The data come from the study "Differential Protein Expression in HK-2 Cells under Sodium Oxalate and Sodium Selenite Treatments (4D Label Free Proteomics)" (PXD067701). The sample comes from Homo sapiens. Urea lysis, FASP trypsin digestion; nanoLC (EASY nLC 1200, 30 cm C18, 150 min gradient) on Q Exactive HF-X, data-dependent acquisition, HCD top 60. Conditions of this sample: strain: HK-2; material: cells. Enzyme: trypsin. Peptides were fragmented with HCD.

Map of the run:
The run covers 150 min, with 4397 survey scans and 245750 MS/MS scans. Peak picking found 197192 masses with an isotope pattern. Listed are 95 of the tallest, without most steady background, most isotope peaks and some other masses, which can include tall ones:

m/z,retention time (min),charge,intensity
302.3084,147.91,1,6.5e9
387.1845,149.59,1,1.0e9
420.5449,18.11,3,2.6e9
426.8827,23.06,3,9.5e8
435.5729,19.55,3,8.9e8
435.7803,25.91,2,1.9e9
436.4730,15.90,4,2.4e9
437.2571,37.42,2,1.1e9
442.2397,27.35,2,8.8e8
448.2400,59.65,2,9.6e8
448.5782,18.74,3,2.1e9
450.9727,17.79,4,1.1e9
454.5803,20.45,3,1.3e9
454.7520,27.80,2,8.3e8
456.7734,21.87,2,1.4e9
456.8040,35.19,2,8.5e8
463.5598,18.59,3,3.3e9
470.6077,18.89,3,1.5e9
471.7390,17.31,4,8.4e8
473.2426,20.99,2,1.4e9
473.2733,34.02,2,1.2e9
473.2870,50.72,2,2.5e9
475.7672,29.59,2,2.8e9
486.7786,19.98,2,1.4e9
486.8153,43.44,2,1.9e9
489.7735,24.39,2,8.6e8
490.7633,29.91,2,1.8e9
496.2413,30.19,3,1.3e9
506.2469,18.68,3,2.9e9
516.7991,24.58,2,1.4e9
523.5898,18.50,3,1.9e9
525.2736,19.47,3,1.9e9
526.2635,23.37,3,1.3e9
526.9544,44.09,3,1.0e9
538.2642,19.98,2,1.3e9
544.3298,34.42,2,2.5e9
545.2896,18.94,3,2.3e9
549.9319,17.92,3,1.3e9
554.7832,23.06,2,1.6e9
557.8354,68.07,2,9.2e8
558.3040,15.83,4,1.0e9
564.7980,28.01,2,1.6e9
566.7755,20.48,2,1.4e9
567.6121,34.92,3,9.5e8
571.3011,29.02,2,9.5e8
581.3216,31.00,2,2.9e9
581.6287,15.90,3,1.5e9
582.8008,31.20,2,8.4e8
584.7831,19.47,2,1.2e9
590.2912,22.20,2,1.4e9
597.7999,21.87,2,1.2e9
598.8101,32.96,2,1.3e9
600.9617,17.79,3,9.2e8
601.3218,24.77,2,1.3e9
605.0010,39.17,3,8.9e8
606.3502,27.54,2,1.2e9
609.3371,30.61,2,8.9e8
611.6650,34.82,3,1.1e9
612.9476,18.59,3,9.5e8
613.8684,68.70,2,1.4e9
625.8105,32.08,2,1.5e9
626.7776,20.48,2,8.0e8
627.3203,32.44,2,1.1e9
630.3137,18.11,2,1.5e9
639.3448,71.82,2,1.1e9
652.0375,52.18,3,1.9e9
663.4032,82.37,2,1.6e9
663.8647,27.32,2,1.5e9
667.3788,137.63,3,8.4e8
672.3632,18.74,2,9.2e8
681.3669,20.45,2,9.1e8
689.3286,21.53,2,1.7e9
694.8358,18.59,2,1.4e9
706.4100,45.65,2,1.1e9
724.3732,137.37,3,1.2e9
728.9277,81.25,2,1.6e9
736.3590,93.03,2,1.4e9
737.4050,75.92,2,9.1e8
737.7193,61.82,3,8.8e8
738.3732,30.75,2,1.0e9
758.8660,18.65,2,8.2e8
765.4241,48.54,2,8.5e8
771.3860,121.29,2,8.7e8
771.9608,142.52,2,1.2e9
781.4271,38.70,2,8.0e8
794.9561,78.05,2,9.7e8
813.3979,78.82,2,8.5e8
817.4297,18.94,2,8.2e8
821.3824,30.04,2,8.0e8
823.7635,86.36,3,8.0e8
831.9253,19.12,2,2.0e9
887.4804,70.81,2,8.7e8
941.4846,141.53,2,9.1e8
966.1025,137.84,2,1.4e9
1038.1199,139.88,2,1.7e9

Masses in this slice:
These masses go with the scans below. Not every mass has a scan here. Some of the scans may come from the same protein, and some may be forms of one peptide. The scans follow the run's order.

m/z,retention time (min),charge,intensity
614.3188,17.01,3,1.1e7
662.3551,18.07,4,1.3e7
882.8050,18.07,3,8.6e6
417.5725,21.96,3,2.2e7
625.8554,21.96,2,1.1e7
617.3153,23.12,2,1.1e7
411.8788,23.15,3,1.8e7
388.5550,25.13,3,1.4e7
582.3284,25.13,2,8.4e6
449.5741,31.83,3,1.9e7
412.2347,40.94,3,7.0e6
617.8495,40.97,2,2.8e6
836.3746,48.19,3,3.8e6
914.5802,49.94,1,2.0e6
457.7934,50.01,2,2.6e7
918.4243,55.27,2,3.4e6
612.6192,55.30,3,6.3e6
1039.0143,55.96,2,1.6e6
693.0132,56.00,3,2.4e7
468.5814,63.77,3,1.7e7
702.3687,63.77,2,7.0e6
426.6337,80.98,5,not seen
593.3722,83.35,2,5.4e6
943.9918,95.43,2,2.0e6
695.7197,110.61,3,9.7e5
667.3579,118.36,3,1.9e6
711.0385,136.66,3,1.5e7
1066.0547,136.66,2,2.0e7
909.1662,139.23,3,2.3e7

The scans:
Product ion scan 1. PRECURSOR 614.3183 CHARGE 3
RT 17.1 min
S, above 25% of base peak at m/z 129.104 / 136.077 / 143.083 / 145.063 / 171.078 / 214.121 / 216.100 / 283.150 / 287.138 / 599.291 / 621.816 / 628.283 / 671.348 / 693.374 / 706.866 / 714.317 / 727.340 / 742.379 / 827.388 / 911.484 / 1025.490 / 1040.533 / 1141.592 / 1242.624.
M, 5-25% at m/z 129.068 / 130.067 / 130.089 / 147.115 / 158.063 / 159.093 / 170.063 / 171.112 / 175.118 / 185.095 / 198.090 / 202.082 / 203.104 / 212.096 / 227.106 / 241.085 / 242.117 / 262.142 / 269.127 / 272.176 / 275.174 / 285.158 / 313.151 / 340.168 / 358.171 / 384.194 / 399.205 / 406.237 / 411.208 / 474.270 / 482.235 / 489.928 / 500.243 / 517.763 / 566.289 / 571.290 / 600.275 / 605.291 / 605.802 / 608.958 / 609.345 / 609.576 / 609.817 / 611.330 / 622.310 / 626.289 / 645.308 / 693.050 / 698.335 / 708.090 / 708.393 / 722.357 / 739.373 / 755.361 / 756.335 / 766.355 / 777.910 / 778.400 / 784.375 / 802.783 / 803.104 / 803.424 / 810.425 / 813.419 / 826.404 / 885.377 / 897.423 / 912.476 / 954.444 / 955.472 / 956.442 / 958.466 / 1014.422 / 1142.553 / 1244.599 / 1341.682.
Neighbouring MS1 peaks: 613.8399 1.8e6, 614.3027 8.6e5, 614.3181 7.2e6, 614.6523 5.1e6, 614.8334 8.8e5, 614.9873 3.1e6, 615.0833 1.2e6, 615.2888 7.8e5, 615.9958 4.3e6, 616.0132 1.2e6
Annotation: 129.104 -> y1-H2O; 130.089 -> y1-NH3; 145.063 -> b2; 147.115 -> y1; 198.090 -> b3-H2O; 214.121 -> int(AAA); 216.100 -> b3; 269.127 -> b4-H2O; 275.174 -> y3; 285.158 -> int(AAAA); 287.138 -> b4; 340.168 -> b5-H2O; 358.171 -> b5; 411.208 -> b6-H2O; 474.270 -> y5; 482.235 -> b7-H2O; 500.243 -> b7; 571.290 -> y11++; 611.330 -> y6; 621.816 -> y12++; 671.348 -> y13++; 698.335 -> y14-NH3++; 706.866 -> y14++; 722.357 -> y7-NH3; 739.373 -> y7; 742.379 -> y15++; 777.910 -> y16++; 810.425 -> y8; 813.419 -> y17++; 911.484 -> y9; 1040.533 -> y10; 1141.592 -> y11; 1242.624 -> y12; 1341.682 -> y13
Ranking:
1. SGAAAAAVTTETAQHAQGAK: 0.99

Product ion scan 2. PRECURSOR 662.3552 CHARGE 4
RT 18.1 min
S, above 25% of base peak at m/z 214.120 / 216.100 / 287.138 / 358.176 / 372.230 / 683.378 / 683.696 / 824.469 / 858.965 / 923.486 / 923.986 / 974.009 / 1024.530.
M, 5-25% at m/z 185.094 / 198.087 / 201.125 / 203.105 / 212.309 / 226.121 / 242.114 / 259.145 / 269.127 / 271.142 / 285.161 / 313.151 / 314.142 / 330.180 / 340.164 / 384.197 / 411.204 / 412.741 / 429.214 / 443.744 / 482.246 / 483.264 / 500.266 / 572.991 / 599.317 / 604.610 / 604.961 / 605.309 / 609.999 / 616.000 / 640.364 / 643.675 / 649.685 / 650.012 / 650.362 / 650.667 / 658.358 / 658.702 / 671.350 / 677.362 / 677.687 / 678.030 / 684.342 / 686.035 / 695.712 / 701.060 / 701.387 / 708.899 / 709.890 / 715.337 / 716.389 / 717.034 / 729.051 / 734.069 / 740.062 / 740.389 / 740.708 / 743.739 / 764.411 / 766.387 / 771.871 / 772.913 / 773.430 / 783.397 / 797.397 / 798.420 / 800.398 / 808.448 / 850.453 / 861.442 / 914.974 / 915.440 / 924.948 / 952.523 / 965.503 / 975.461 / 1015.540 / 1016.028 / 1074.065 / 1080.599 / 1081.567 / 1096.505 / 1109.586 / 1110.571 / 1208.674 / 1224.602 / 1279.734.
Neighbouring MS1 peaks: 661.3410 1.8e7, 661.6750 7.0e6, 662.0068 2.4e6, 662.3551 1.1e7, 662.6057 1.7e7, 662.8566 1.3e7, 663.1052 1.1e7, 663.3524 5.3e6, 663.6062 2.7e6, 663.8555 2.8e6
Against scan 1, the neutral mass is about 805.46 Da heavier. Shared peaks include that scan's b3, b4 and b5. Shifted by that mass, divided by the ion's charge: scan 1's y5 to 1279.734 (y12 here), y11++ to 974.009 (y18++ here), y14++ to 1109.586 (y21++ here).
Annotation: 185.094 -> int(TT-H2O); 198.087 -> b3-H2O; 201.125 -> int(VT); 203.105 -> int(TT); 214.120 -> int(AAA); 216.100 -> b3; 226.121 -> int(PQ); 259.145 -> a4; 269.127 -> b4-H2O; 271.142 -> int(GAAA); 285.161 -> int(AAAA); 287.138 -> b4; 330.180 -> a5; 340.164 -> b5-H2O; 358.176 -> b5; 372.230 -> y3; 411.204 -> b6-H2O; 412.741 -> y7++; 429.214 -> b6; 482.246 -> b7-H2O; 483.264 -> y4-NH3; 572.991 -> y16+++; 599.317 -> b8; 616.000 -> y17+++; 640.364 -> y12++; 649.685 -> y18+++; 684.342 -> b15++; 708.899 -> y13++; 716.389 -> y20+++; 740.062 -> y21+++; 764.411 -> y14-NH3++; 772.913 -> y14++; 783.397 -> b10-H2O; 808.448 -> y15++; 824.469 -> y7; 850.453 -> y16-NH3++; 858.965 -> y16++; 914.974 -> y17-NH3++; 923.486 -> y17++; 923.986 -> y17++ 13C; 965.503 -> y18-NH3++; 974.009 -> y18++; 1015.540 -> y19-H2O++; 1016.028 -> y19-NH3++; 1024.530 -> b22++; 1074.065 -> b23++; 1080.599 -> y10; 1109.586 -> y21++; 1208.674 -> y11; 1279.734 -> y12
Ranking:
1. SGAAAAAVTTETAQHAQGAKPQVQPQK: 0.99

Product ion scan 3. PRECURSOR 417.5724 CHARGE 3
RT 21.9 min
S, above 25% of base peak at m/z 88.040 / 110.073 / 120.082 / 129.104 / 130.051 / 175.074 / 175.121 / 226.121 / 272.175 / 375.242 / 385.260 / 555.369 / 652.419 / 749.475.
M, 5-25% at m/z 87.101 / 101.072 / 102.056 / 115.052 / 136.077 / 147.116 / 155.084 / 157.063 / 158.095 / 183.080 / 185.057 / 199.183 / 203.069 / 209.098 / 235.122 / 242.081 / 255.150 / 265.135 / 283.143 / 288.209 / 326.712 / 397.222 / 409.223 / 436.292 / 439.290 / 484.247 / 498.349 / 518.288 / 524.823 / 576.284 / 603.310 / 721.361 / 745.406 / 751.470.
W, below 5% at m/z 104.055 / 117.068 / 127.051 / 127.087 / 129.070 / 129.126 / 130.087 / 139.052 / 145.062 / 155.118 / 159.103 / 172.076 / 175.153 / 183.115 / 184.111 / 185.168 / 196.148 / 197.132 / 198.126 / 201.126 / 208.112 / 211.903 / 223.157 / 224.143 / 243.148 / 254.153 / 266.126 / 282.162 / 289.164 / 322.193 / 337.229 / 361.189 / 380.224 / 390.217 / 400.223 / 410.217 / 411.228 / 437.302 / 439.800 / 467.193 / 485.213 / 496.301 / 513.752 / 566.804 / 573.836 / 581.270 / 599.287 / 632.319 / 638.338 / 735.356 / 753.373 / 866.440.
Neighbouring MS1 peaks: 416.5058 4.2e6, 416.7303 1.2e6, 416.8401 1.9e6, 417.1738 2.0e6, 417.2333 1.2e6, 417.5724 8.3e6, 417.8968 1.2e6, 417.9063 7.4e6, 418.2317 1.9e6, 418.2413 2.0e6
Annotation: 88.040 -> a1; 117.068 -> int(SG-CO); 127.051 -> int(SG-H2O); 127.087 -> int(PG-CO); 145.062 -> int(SG); 155.084 -> int(PG); 158.095 -> y1-NH3; 172.076 -> int(GN); 175.074 -> a2; 175.121 -> y1; 185.057 -> b2-H2O; 203.069 -> b2; 242.081 -> b3-H2O; 243.148 -> int(NK); 255.150 -> y2-NH3; 272.175 -> y2; 326.712 -> y6++; 375.242 -> y7++; 385.260 -> y3; 397.222 -> int(GNKP); 439.290 -> y8++; 485.213 -> b5-NH3; 498.349 -> y4; 524.823 -> y10++; 555.369 -> y5; 581.270 -> b6-H2O; 599.287 -> b6; 652.419 -> y6; 735.356 -> b8-H2O; 749.475 -> y7; 753.373 -> b8; 866.440 -> b9
Ranking:
1. DSGNKPPGLLPR: 0.99

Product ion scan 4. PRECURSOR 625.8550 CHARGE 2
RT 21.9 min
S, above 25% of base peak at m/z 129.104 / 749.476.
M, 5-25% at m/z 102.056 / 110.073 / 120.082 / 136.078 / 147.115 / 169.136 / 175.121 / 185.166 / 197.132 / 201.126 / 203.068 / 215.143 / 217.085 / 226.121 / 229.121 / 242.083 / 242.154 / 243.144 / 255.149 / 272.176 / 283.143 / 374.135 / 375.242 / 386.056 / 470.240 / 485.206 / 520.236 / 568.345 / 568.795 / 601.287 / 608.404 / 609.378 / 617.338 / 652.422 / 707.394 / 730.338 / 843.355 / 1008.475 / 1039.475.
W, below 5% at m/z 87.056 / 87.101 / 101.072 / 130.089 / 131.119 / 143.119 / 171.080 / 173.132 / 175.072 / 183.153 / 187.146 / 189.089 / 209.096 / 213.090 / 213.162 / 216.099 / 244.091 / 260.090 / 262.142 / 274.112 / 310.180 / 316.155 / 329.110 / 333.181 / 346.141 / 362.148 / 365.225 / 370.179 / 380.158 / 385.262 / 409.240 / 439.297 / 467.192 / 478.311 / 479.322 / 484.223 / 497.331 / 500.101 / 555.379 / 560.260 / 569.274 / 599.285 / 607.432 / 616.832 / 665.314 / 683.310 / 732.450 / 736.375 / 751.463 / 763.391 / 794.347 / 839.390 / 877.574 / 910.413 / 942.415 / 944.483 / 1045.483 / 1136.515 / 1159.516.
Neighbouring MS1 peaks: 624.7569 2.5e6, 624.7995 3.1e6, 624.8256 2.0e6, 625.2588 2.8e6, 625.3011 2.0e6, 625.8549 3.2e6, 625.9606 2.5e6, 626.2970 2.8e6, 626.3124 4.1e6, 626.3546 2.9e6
Same neutral mass as scan 3, at another charge and at about the same time. The peaks in common include that scan's b2, b6, y1, y2, y3, y6, y7 and y7++.
Annotation: 87.056 -> imm N; 175.072 -> a2; 175.121 -> y1; 203.068 -> b2; 242.083 -> b3-H2O; 255.149 -> y2-NH3; 260.090 -> b3; 272.176 -> y2; 346.141 -> a4; 365.225 -> int(PPGL); 374.135 -> b4; 375.242 -> y7++; 385.262 -> y3; 478.311 -> int(PPGLL); 484.223 -> b5-H2O; 485.206 -> b5-NH3; 568.345 -> y11++; 599.285 -> b6; 617.338 -> parent-NH3++; 652.422 -> y6; 732.450 -> y7-NH3; 749.476 -> y7; 877.574 -> y8
Ranking:
1. DSGNKPPGLLPR: 0.99

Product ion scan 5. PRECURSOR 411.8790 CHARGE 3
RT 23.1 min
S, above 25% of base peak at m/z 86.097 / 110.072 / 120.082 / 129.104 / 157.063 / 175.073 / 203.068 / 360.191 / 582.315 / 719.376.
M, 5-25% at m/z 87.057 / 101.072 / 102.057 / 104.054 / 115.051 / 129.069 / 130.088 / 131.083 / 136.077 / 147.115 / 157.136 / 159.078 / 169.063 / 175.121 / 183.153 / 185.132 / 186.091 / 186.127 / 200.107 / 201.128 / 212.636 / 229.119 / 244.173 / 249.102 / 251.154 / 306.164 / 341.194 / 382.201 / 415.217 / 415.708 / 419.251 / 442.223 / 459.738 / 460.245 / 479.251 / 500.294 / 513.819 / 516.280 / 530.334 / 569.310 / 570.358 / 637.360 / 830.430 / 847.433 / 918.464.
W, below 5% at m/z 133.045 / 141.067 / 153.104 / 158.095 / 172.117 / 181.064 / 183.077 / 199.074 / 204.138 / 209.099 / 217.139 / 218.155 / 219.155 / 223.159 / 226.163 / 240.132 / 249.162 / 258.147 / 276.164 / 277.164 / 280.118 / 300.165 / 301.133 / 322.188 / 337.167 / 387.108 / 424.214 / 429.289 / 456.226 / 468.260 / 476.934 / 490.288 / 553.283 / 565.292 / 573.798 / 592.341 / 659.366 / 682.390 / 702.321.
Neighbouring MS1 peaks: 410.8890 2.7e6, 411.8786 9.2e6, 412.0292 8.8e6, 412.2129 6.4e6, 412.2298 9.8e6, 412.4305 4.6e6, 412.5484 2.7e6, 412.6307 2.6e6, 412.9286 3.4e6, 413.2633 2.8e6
Annotation: 86.097 -> imm L/I; 101.072 -> imm Q; 104.054 -> imm M; 110.072 -> imm H; 136.077 -> imm Y; 157.136 -> int(LA-CO); 158.095 -> y1-NH3; 175.073 -> a2; 175.121 -> y1; 185.132 -> int(LA); 200.107 -> int(AQ); 203.068 -> b2; 229.119 -> int(DL); 301.133 -> int(HY); 306.164 -> y2; 337.167 -> int(AQH); 360.191 -> y5++; 415.708 -> y6-NH3++; 419.251 -> y3; 456.226 -> b8-NH3++; 459.738 -> y7++; 516.280 -> y8++; 565.292 -> y4-NH3; 573.798 -> y9++; 582.315 -> y4; 719.376 -> y5; 847.433 -> y6; 918.464 -> y7
Ranking:
1. SDLAQHYLMR: 0.99

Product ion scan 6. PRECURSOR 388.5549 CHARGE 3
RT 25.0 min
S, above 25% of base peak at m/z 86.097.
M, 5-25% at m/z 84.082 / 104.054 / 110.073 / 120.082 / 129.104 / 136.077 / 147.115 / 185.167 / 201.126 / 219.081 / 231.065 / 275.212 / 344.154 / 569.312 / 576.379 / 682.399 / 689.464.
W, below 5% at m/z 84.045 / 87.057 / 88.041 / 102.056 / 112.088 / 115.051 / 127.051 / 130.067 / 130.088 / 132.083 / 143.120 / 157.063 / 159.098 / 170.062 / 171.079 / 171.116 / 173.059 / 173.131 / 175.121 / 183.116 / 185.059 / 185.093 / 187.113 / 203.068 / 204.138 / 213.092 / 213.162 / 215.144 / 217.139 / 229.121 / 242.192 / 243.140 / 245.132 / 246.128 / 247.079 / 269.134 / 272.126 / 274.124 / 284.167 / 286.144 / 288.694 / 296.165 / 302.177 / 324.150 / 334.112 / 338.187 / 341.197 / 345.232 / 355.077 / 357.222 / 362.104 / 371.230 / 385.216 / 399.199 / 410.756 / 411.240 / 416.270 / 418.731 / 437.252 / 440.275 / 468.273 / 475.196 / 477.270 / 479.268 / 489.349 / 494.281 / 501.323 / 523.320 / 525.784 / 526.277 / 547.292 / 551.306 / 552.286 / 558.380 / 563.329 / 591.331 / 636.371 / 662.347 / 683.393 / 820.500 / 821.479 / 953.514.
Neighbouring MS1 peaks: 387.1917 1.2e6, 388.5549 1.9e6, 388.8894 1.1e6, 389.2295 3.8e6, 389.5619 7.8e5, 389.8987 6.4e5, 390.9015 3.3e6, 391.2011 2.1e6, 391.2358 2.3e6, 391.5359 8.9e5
Annotation: 84.082 -> imm K-NH3; 86.097 -> imm L/I; 88.041 -> imm D; 104.054 -> imm M; 129.104 -> y1-H2O; 130.088 -> y1-NH3; 147.115 -> y1; 201.126 -> a2; 203.068 -> int(DD-CO); 215.144 -> int(TL); 217.139 -> int(MI-CO); 219.081 -> int(DM-CO); 229.121 -> b2; 231.065 -> int(DD); 245.132 -> int(MI); 247.079 -> int(DM); 275.212 -> y2; 288.694 -> y5++; 302.177 -> int(IST); 344.154 -> b3; 345.232 -> y6++; 362.104 -> int(DDM); 410.756 -> y7++; 468.273 -> y8++; 475.196 -> b4; 489.349 -> y4; 525.784 -> y9++; 576.379 -> y5; 689.464 -> y6; 820.500 -> y7
Ranking:
1. LDDMISTLKK: 0.99

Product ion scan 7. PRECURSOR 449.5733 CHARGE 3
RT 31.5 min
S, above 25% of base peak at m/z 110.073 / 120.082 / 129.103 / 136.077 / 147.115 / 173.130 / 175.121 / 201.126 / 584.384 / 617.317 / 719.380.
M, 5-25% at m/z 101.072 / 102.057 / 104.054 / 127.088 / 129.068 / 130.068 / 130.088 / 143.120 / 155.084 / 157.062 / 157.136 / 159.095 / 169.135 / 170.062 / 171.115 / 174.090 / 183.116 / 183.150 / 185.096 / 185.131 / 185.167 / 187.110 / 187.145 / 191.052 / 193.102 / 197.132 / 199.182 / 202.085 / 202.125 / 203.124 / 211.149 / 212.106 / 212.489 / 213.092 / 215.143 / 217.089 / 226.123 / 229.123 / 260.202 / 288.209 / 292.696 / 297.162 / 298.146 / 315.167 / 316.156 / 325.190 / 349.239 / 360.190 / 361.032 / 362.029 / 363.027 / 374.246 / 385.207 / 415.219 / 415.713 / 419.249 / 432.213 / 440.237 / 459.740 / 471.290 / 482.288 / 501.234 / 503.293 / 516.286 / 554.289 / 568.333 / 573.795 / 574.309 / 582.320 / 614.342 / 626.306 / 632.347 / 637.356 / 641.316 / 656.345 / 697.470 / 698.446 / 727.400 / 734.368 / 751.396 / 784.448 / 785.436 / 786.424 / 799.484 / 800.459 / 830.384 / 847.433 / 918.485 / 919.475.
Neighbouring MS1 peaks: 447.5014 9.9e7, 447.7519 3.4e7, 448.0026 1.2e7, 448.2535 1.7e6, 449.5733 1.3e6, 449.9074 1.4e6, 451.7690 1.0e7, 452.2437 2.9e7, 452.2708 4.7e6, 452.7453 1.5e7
Against scan 5, this peptide measures about 113.08 Da heavier. The peaks in common include scan 5's y4, y5, y5++, y6, y7, y7++, y8++ and y9++. Shifted by that mass: scan 5's b2 to 316.156 (b3 here).
Annotation: 101.072 -> imm Q; 104.054 -> imm M; 110.073 -> imm H; 136.077 -> imm Y; 173.130 -> a2; 175.121 -> y1; 183.116 -> b2-H2O; 201.126 -> b2; 298.146 -> b3-H2O; 316.156 -> b3; 360.190 -> y5++; 415.713 -> y6-NH3++; 419.249 -> y3; 459.740 -> y7++; 516.286 -> y8++; 573.795 -> y9++; 582.320 -> y4; 617.317 -> y10++; 719.380 -> y5; 847.433 -> y6; 918.485 -> y7
Ranking:
1. ISDLAQHYLMR: 0.99

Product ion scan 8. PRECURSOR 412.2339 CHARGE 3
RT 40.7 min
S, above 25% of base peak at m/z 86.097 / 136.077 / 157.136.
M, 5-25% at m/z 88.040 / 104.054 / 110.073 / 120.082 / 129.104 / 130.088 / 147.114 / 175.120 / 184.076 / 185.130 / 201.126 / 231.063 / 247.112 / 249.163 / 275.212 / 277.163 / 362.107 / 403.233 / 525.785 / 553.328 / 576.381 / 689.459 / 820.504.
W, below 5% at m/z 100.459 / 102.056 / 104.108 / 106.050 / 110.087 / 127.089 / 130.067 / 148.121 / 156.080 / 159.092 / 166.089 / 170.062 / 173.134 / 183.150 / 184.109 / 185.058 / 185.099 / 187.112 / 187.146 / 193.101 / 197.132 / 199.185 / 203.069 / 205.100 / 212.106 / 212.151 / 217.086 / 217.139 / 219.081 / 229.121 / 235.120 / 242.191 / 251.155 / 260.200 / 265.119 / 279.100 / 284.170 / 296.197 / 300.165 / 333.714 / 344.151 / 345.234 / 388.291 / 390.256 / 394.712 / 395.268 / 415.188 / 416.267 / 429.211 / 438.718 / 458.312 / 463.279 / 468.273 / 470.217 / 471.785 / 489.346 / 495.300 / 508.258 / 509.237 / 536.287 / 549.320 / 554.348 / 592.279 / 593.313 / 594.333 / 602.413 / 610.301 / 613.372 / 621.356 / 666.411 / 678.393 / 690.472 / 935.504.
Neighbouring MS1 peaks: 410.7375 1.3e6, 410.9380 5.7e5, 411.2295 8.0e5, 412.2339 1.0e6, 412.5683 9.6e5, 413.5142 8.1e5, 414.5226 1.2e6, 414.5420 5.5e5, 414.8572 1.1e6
Relative to scan 6, the neutral mass is about 71.04 Da heavier. Recurring here: that scan's y2, y4, y5, y6, y6++, y7, y8++ and y9++. Moved by the same mass: that scan's b2 to 300.165 (b3 here), b3 to 415.188 (b4 here).
Annotation: 86.097 -> imm L/I; 88.040 -> imm D; 104.054 -> imm M; 129.104 -> y1-H2O; 130.088 -> y1-NH3; 147.114 -> y1; 157.136 -> a2; 185.130 -> b2; 201.126 -> int(IS); 203.069 -> int(DD-CO); 229.121 -> int(LD); 231.063 -> int(DD); 242.191 -> int(LK); 275.212 -> y2; 300.165 -> b3; 344.151 -> int(LDD); 345.234 -> y6++; 362.107 -> int(DDM); 388.291 -> y3; 415.188 -> b4; 468.273 -> y8++; 489.346 -> y4; 525.785 -> y9++; 536.287 -> b10-NH3++; 576.381 -> y5; 689.459 -> y6; 820.504 -> y7
Ranking:
1. ALDDMISTLKK: 0.99

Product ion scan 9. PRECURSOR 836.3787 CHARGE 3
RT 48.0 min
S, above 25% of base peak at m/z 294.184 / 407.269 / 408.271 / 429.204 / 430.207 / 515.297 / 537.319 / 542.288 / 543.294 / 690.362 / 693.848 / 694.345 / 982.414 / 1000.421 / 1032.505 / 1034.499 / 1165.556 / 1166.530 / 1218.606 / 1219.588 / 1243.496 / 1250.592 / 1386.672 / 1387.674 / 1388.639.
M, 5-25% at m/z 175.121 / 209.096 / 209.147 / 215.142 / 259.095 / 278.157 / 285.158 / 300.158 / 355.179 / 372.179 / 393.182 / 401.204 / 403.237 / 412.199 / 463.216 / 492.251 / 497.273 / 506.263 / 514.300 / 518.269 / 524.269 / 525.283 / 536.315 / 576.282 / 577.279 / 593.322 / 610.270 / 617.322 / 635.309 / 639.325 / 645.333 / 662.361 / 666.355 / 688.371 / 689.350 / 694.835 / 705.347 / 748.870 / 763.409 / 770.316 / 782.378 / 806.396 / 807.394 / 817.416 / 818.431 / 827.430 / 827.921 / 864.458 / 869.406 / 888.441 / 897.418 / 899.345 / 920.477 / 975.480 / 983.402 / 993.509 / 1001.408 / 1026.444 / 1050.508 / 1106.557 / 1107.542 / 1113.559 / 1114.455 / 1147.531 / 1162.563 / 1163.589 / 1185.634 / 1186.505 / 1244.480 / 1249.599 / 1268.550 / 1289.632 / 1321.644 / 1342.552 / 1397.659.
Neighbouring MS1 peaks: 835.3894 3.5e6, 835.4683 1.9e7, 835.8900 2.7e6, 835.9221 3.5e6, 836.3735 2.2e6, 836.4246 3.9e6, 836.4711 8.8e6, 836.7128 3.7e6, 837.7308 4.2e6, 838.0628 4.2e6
Annotation: 278.157 -> y2; 393.182 -> y3; 492.251 -> y4; 610.270 -> b5; 688.371 -> y6-H2O; 689.350 -> y6-NH3; 763.409 -> y7; 864.458 -> y8; 869.406 -> y16++; 899.345 -> b7; 975.480 -> y9-H2O; 993.509 -> y9; 1032.505 -> y10-H2O; 1050.508 -> y10; 1147.531 -> y11-H2O; 1165.556 -> y11; 1243.496 -> b10; 1321.644 -> y13; 1342.552 -> b11
Ranking:
1. HTQENC[Carbamidomethyl]ETWGVN[Deamidated]GETGTLVDMK: 0.98

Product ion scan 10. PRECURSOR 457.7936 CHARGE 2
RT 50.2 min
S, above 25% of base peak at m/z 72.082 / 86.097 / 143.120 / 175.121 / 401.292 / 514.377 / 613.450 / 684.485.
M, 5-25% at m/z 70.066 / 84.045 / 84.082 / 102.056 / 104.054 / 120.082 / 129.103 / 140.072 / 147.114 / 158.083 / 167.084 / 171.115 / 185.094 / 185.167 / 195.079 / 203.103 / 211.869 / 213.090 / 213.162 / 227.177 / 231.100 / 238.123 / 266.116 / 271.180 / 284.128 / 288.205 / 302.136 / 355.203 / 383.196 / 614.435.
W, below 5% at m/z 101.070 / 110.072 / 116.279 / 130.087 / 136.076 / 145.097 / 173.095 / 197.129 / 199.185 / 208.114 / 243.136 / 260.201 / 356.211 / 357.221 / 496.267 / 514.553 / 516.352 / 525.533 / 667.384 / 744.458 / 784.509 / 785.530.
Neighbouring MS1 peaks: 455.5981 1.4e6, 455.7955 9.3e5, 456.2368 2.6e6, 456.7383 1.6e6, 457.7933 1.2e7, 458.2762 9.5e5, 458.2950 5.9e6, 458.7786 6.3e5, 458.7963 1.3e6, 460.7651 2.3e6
Annotation: 72.082 -> imm V; 84.045 -> imm E-H2O; 86.097 -> imm L/I; 102.056 -> a1; 143.120 -> int(AV-CO); 145.097 -> int(TA-CO); 171.115 -> int(AV); 173.095 -> int(TA); 175.121 -> y1; 185.167 -> int(VL-CO); 199.185 -> int(LL-CO); 203.103 -> a2; 213.090 -> b2-H2O; 213.162 -> int(VL); 227.177 -> int(LL); 231.100 -> b2; 271.180 -> y2-NH3; 284.128 -> b3-H2O; 288.205 -> y2; 302.136 -> b3; 383.196 -> b4-H2O; 401.292 -> y3; 514.377 -> y4; 613.450 -> y5; 684.485 -> y6; 785.530 -> y7
Ranking:
1. ETAVLLLR: 0.99

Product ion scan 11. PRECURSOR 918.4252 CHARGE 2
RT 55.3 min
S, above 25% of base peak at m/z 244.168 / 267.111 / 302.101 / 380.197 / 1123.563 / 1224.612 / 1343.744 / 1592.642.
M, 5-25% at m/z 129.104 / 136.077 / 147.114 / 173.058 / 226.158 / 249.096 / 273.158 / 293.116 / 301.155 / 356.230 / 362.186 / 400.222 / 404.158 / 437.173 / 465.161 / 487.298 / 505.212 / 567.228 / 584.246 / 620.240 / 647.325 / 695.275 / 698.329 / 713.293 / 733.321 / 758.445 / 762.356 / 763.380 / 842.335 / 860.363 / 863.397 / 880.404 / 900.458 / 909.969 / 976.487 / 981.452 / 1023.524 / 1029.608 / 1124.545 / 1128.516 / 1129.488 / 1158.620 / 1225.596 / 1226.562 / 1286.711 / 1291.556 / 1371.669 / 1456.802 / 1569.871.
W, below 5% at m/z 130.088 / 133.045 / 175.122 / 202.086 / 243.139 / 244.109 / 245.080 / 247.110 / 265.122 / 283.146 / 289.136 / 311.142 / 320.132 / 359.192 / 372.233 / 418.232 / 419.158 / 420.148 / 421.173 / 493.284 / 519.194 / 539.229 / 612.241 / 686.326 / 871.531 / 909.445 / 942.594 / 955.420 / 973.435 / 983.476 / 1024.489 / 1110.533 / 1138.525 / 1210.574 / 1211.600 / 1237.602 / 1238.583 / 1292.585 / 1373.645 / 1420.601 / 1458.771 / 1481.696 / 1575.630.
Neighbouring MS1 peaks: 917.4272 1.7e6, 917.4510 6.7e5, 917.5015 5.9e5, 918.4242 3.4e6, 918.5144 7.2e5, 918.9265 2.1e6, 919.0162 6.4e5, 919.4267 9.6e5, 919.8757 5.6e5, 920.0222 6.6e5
Annotation: 129.104 -> y1-H2O; 130.088 -> y1-NH3; 133.045 -> imm C(cam); 136.077 -> imm Y; 147.114 -> y1; 173.058 -> b2; 226.158 -> y2-H2O; 244.168 -> y2; 245.080 -> int(DE); 265.122 -> int(EY-CO); 283.146 -> int(YF-CO); 289.136 -> int(C[Carbamidomethyl]K); 293.116 -> int(EY); 302.101 -> b3; 311.142 -> int(YF); 359.192 -> y3; 437.173 -> a4; 465.161 -> b4; 487.298 -> y4; 505.212 -> int(TDC[Carbamidomethyl]K); 519.194 -> int(DC[Carbamidomethyl]KD); 612.241 -> b5; 647.325 -> y5; 686.326 -> y11++; 695.275 -> b6-H2O; 713.293 -> b6; 762.356 -> y6; 842.335 -> b7-H2O; 860.363 -> b7; 863.397 -> y7; 955.420 -> b8-H2O; 973.435 -> b8; 976.487 -> y8; 1123.563 -> y9; 1224.612 -> y10; 1371.669 -> y11; 1575.630 -> b13-NH3; 1592.642 -> b13
Ranking:
1. GDEYFTFITDC[Carbamidomethyl]KDPK: 0.99

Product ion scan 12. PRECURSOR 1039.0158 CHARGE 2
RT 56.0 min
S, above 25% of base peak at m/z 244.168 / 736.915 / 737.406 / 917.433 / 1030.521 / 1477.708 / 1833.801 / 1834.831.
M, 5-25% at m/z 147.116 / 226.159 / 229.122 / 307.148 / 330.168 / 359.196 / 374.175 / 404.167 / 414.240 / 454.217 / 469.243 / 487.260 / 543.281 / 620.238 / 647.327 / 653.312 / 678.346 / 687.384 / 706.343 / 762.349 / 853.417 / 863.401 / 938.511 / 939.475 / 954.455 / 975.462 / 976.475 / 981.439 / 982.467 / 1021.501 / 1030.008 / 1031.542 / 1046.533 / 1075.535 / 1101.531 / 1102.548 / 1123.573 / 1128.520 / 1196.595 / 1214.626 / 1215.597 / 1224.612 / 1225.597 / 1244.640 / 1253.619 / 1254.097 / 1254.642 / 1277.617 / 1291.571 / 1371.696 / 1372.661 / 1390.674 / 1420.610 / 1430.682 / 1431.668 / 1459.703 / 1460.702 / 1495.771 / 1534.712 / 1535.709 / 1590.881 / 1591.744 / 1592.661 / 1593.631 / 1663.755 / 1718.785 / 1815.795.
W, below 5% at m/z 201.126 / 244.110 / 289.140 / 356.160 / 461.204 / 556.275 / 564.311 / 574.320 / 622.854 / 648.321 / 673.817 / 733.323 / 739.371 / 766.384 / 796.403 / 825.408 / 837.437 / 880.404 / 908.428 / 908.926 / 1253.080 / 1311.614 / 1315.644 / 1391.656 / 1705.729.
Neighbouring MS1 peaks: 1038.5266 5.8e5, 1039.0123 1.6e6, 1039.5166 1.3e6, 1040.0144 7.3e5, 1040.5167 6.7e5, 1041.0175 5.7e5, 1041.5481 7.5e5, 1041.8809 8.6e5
Against scan 11, this peptide measures about 241.18 Da heavier. Recurring here: scan 11's y3, y5, y6, y7, y8, y9, y10 and y11. Moved by the same mass: scan 11's b2 to 414.240 (b4 here), b3 to 543.281 (b5 here), b4 to 706.343 (b6 here), b5 to 853.417 (b7 here), b6 to 954.455 (b8 here).
Annotation: 147.116 -> y1; 226.159 -> y2-H2O; 244.168 -> y2; 330.168 -> int(ITD); 359.196 -> y3; 414.240 -> b4; 543.281 -> b5; 647.327 -> y5; 678.346 -> a6; 706.343 -> b6; 762.349 -> y6; 853.417 -> b7; 863.401 -> y7; 908.428 -> b15-H2O++; 908.926 -> b15-NH3++; 917.433 -> b15++; 954.455 -> b8; 976.475 -> y8; 1030.008 -> parent-H2O++; 1101.531 -> b9; 1123.573 -> y9; 1196.595 -> b10-H2O; 1214.626 -> b10; 1224.612 -> y10; 1315.644 -> b11; 1371.696 -> y11; 1430.682 -> b12; 1534.712 -> y12; 1535.709 -> y12 13C; 1663.755 -> y13; 1718.785 -> b14; 1815.795 -> b15-H2O; 1833.801 -> b15
Ranking:
1. KIGDEYFTFITDC[Carbamidomethyl]KDPK: 0.99
Probable second peptide in the scan: ISNTAISISDHTALAQFC[Carbamidomethyl]K, charge 2, m/z 1039.04; its peaks: 201.126 -> b2; 307.148 -> y2; 454.217 -> y3; 653.312 -> y5; 837.437 -> y7; 1075.535 -> y9

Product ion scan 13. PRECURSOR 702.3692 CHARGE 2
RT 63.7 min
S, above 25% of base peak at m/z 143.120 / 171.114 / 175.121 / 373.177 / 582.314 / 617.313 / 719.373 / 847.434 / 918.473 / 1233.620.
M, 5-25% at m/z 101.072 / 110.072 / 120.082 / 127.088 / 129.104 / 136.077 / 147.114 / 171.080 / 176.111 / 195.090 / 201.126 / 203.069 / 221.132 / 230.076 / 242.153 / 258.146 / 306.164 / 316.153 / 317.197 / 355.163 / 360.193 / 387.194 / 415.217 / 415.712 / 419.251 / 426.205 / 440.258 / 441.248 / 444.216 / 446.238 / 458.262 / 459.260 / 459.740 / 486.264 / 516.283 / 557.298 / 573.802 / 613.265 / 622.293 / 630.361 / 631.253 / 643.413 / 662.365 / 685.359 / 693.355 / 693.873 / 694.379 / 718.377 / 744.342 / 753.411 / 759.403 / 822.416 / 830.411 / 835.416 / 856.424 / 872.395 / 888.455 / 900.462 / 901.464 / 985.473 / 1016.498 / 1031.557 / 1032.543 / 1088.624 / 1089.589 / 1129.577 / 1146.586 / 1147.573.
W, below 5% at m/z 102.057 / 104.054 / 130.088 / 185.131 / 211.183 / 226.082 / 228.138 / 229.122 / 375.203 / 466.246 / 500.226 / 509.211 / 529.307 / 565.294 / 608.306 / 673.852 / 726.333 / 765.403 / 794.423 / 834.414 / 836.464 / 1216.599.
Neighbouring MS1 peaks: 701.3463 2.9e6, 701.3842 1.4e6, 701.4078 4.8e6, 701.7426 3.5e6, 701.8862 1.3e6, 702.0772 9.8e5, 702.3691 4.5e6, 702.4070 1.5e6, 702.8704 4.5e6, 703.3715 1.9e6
Compared with scan 7, the neutral mass is about 57.03 Da heavier. Recurring here: that scan's y4, y5, y6, y7, y7++, y8++, y9++ and y10++. Moved by the same mass: scan 7's b2 to 258.146 (b3 here), b3 to 373.177 (b4 here).
Annotation: 101.072 -> imm Q; 104.054 -> imm M; 110.072 -> imm H; 136.077 -> imm Y; 143.120 -> a2; 171.114 -> b2; 175.121 -> y1; 185.131 -> int(LA); 201.126 -> int(IS); 203.069 -> int(SD); 229.122 -> int(DL); 258.146 -> b3; 306.164 -> y2; 316.153 -> int(ISD); 355.163 -> b4-H2O; 373.177 -> b4; 387.194 -> int(SDLA); 419.251 -> y3; 459.740 -> y7++; 486.264 -> b5; 516.283 -> y8++; 529.307 -> a6; 557.298 -> b6; 573.802 -> y9++; 582.314 -> y4; 608.306 -> y10-H2O++; 617.313 -> y10++; 673.852 -> y11++; 685.359 -> b7; 693.355 -> parent-H2O++; 719.373 -> y5; 794.423 -> a8; 822.416 -> b8; 830.411 -> y6-NH3; 847.434 -> y6; 918.473 -> y7; 1031.557 -> y8; 1146.586 -> y9; 1216.599 -> y10-NH3; 1233.620 -> y10
Ranking:
1. GISDLAQHYLMR: 0.99

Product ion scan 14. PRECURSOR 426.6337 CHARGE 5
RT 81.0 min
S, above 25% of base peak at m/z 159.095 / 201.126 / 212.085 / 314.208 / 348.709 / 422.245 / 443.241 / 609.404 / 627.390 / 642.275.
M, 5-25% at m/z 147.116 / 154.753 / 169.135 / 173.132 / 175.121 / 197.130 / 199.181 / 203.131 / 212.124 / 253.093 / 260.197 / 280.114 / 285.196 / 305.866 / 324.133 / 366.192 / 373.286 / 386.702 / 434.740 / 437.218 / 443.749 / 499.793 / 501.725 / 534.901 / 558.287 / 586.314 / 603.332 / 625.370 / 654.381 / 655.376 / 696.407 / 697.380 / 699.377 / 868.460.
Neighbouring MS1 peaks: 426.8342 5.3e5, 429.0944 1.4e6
Annotation: 147.116 -> y1; 159.095 -> imm W; 260.197 -> y2; 348.709 -> y6++; 373.286 -> y3; 386.702 -> b6++; 422.245 -> y7++; 443.241 -> b7++; 499.793 -> b8++; 625.370 -> y5; 696.407 -> y6
Ranking:
1. WPTHHLLIQC[Carbamidomethyl]FADHILK: 0.90

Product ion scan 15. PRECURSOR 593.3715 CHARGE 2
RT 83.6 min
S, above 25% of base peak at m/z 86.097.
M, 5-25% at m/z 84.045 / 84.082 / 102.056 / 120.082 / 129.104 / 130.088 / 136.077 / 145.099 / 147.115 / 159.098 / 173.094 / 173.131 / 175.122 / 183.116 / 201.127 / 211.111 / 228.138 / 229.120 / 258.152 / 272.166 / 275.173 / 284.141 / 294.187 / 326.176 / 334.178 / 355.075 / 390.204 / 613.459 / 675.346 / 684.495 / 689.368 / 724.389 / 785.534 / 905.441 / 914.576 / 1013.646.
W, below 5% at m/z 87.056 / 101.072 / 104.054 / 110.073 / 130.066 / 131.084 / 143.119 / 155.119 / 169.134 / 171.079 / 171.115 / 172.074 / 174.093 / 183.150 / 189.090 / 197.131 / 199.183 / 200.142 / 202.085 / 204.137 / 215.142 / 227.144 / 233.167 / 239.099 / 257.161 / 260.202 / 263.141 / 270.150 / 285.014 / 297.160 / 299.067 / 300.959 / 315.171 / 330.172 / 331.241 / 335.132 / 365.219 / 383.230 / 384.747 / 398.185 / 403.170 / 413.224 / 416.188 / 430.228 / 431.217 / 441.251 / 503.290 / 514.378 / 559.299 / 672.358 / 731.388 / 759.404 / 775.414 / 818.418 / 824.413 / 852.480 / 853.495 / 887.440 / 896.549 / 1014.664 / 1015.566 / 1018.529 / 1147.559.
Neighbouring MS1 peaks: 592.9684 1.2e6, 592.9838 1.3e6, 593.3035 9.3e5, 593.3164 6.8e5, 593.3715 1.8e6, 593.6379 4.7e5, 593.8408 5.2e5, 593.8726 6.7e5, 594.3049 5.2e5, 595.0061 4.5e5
Relative to scan 10, the neutral mass is about 271.16 Da heavier. Recurring here: that scan's y1, y4, y6 and y7.
Annotation: 84.045 -> imm E-H2O; 86.097 -> imm L/I; 102.056 -> imm E; 145.099 -> a2; 173.094 -> b2; 175.122 -> y1; 272.166 -> b3; 330.172 -> int(VET); 514.378 -> y4; 672.358 -> b7; 684.495 -> y6; 785.534 -> y7; 914.576 -> y8; 1013.646 -> y9
Ranking:
1. TAVETAVLLLR: 0.99

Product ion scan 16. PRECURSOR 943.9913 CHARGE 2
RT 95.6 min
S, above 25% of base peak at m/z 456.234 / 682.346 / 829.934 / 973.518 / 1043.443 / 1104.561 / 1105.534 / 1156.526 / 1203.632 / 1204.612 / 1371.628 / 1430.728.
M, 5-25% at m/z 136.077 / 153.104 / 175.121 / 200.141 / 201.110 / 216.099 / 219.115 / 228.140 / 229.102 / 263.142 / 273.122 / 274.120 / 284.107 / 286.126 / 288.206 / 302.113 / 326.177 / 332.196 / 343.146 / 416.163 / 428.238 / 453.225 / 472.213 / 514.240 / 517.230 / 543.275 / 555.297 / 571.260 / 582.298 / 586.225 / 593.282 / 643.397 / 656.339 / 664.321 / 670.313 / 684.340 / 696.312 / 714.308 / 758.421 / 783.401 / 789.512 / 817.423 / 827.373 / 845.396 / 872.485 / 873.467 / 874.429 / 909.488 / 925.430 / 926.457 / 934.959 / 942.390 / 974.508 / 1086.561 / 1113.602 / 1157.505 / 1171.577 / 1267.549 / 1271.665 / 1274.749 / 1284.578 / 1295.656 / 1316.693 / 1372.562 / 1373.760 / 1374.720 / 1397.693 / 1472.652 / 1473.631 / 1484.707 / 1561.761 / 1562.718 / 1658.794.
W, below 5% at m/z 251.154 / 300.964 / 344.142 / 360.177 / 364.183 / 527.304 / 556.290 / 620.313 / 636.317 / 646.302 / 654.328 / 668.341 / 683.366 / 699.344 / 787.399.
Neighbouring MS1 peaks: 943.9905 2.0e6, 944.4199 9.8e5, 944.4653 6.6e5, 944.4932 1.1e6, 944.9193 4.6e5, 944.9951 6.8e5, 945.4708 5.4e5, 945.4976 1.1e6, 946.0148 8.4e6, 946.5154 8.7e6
Annotation: 175.121 -> y1; 286.126 -> int(PMG); 288.206 -> y2; 326.177 -> b3; 343.146 -> int(PMGG); 456.234 -> int(PMGGI); 514.240 -> b5; 571.260 -> b6; 643.397 -> y6; 684.340 -> b7; 758.421 -> y7; 783.401 -> b8; 829.934 -> y16++; 872.485 -> y8; 973.518 -> y9; 1086.561 -> y10-H2O; 1104.561 -> y10; 1203.632 -> y11; 1284.578 -> b13-NH3; 1316.693 -> y12; 1373.760 -> y13
Ranking:
1. LDPMGGIVMTNDGNAILR: 0.99

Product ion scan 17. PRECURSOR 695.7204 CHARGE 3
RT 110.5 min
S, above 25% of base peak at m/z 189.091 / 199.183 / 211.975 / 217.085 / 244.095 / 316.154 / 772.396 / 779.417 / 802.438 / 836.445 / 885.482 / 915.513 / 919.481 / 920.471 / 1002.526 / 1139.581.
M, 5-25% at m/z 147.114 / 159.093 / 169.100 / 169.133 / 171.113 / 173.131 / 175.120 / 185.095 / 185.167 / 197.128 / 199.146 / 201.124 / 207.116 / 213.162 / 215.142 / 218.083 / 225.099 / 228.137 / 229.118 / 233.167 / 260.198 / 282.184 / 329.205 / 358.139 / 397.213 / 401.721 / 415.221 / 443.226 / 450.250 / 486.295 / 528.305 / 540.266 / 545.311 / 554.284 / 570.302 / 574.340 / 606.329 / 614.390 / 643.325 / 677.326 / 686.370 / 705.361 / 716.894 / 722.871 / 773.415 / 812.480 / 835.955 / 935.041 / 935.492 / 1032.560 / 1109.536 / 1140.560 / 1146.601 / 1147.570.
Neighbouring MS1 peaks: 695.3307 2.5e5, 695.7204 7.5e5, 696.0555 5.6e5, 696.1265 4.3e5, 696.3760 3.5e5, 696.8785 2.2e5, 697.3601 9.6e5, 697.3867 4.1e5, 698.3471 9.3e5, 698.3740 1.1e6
Annotation: 173.131 -> int(SL-CO); 175.120 -> y1; 185.167 -> int(VI-CO); 189.091 -> a2; 199.146 -> int(VV); 201.124 -> int(SL); 213.162 -> int(VI); 217.085 -> b2; 225.099 -> int(HS); 229.118 -> int(EV); 316.154 -> b3; 397.213 -> b4-H2O; 401.721 -> y7++; 415.221 -> b4; 528.305 -> b5; 570.302 -> y10++; 574.340 -> y5; 705.361 -> y6; 722.871 -> y13++; 779.417 -> y14++; 802.438 -> y7; 835.955 -> y15++; 885.482 -> y16++; 915.513 -> y8; 935.041 -> y17++; 1002.526 -> y9; 1139.581 -> y10
Ranking:
1. SEVVILFSAHSLPMSVVNR: 0.99

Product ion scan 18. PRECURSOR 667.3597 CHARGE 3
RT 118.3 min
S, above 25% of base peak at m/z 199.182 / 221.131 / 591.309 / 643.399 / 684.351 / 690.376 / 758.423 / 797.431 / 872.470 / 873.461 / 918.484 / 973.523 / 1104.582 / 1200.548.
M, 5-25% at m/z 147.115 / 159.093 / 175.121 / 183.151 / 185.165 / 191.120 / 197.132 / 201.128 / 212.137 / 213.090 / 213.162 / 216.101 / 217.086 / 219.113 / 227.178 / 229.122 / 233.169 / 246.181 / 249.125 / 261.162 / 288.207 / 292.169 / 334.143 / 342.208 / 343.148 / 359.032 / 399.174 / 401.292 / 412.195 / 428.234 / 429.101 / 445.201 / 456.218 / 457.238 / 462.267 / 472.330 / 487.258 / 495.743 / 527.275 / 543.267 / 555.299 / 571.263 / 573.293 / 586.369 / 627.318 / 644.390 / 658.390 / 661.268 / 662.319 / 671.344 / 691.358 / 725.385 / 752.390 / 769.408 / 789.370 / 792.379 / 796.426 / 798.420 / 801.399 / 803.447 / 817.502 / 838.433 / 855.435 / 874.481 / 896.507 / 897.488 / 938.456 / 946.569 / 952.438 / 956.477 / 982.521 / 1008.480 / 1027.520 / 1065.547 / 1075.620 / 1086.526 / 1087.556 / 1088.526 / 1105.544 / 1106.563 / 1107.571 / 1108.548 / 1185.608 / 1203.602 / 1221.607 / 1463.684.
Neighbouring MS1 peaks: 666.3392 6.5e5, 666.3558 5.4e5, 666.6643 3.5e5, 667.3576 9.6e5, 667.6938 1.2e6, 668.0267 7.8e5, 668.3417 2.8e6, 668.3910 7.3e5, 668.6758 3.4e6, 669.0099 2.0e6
Relative to scan 16, this peptide measures about 113.09 Da heavier. Recurring here: that scan's y1, y2, y6, y7, y8, y9 and y10. Moved by the same mass: scan 16's b5 to 627.318 (b6 here), b6 to 684.351 (b7 here), b7 to 797.431 (b8 here), b8 to 896.507 (b9 here).
Annotation: 175.121 -> y1; 199.182 -> a2; 227.178 -> b2; 288.207 -> y2; 342.208 -> b3; 343.148 -> int(PMGG); 401.292 -> y3; 472.330 -> y4; 487.258 -> y9++; 555.299 -> int(PMGGIV); 586.369 -> y5; 627.318 -> b6; 643.399 -> y6; 684.351 -> b7; 758.423 -> y7; 797.431 -> b8; 855.435 -> y8-NH3; 872.470 -> y8; 896.507 -> b9; 956.477 -> y9-NH3; 973.523 -> y9; 1087.556 -> y10-NH3; 1104.582 -> y10; 1185.608 -> y11-H2O
Ranking:
1. LLDPMGGIVMTNDGNAILR: 0.99

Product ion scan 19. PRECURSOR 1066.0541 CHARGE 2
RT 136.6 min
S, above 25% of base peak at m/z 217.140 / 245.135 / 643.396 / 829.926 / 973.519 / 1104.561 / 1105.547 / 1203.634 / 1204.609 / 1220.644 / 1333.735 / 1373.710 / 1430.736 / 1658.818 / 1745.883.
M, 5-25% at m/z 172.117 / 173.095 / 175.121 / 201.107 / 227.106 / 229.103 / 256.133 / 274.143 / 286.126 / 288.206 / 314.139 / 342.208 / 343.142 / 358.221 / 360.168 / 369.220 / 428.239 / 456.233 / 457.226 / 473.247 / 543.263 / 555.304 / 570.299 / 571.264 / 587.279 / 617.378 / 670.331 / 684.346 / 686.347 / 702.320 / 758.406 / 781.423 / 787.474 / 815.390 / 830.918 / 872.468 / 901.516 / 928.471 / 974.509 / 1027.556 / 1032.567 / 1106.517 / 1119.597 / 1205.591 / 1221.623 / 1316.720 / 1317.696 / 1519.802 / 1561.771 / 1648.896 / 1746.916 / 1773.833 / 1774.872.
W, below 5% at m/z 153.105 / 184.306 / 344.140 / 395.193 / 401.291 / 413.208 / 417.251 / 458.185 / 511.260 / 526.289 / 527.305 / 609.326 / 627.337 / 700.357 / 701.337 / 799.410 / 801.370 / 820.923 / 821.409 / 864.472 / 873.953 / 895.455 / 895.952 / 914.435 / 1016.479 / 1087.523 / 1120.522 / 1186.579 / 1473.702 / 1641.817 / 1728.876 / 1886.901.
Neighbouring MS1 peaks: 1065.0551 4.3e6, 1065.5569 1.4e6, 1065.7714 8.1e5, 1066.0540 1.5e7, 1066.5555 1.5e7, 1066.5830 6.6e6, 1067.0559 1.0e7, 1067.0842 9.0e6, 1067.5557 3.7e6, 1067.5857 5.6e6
Compared with scan 18, this peptide measures about 131.04 Da heavier. Shared peaks include scan 18's y1, y2, y3, y6, y7, y8, y9 and y10. Moved by the same mass: scan 18's b2 to 358.221 (b3 here), b3 to 473.247 (b4 here), b7 to 815.390 (b8 here), b8 to 928.471 (b9 here), b9 to 1027.556 (b10 here).
Annotation: 175.121 -> y1; 201.107 -> int(PM-CO); 217.140 -> a2; 229.103 -> int(PM); 245.135 -> b2; 286.126 -> int(PMG); 288.206 -> y2; 342.208 -> int(LLD); 358.221 -> b3; 401.291 -> y3; 456.233 -> int(PMGGI); 473.247 -> b4; 555.304 -> int(PMGGIV); 570.299 -> b5; 643.396 -> y6; 701.337 -> b6; 758.406 -> y7; 815.390 -> b8; 820.923 -> y16-H2O++; 821.409 -> y16-NH3++; 829.926 -> y16++; 872.468 -> y8; 928.471 -> b9; 973.519 -> y9; 1027.556 -> b10; 1087.523 -> y10-NH3; 1104.561 -> y10; 1186.579 -> y11-NH3; 1203.634 -> y11; 1316.720 -> y12; 1373.710 -> y13; 1430.736 -> y14; 1561.771 -> y15; 1641.817 -> y16-NH3; 1658.818 -> y16; 1773.833 -> y17
Ranking:
1. MLLDPMGGIVMTNDGNAILR: 0.99

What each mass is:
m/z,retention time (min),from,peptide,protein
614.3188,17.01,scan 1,SGAAAAAVTTETAQHAQGAK,FECH
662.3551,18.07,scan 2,SGAAAAAVTTETAQHAQGAKPQVQPQK,FECH
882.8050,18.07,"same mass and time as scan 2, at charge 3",SGAAAAAVTTETAQHAQGAKPQVQPQK,FECH
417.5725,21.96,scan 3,DSGNKPPGLLPR,GSTK1
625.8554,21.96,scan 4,DSGNKPPGLLPR,GSTK1
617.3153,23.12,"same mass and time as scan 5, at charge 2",SDLAQHYLMR,CCT3
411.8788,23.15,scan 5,SDLAQHYLMR,CCT3
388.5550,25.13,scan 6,LDDMISTLKK,CCT3
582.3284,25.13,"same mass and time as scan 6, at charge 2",LDDMISTLKK,CCT3
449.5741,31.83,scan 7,ISDLAQHYLMR,CCT3
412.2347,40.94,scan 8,ALDDMISTLKK,CCT3
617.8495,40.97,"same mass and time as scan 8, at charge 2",ALDDMISTLKK,CCT3
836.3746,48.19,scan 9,HTQENC[Carbamidomethyl]ETWGVN[Deamidated]GETGTLVDMK,CCT3
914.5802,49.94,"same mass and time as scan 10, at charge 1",ETAVLLLR,CCT3
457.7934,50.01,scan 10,ETAVLLLR,CCT3
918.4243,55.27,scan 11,GDEYFTFITDC[Carbamidomethyl]KDPK,CCT3
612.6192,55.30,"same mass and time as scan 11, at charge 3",GDEYFTFITDC[Carbamidomethyl]KDPK,CCT3
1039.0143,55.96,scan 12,KIGDEYFTFITDC[Carbamidomethyl]KDPK,CCT3
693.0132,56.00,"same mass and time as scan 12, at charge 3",KIGDEYFTFITDC[Carbamidomethyl]KDPK,CCT3
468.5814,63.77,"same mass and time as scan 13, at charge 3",GISDLAQHYLMR,CCT3
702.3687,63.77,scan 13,GISDLAQHYLMR,CCT3
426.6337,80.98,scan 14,WPTHHLLIQC[Carbamidomethyl]FADHILK,FECH
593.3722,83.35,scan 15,TAVETAVLLLR,CCT3
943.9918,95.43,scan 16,LDPMGGIVMTNDGNAILR,CCT3
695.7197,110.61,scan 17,SEVVILFSAHSLPMSVVNR,FECH
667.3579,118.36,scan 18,LLDPMGGIVMTNDGNAILR,CCT3
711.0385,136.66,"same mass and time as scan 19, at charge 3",MLLDPMGGIVMTNDGNAILR,CCT3
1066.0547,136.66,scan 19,MLLDPMGGIVMTNDGNAILR,CCT3
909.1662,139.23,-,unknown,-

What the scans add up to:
- Scans 1, 2, 14 and 17: 4 peptides of Ferrochelatase, mitochondrial (FECH, P22830). These scans cover residues 38-64, 227-243 and 254-272 of its 423 residues.
- Scans 5, 6, 7, 8, 9, 10, 11, 12, 13, 15, 16, 18 and 19: 13 peptides of T-complex protein 1 subunit gamma (CCT3, P49368). These scans cover residues 49-68, 129-139, 295-306, 354-370, 470-491 and 508-518 of its 545 residues.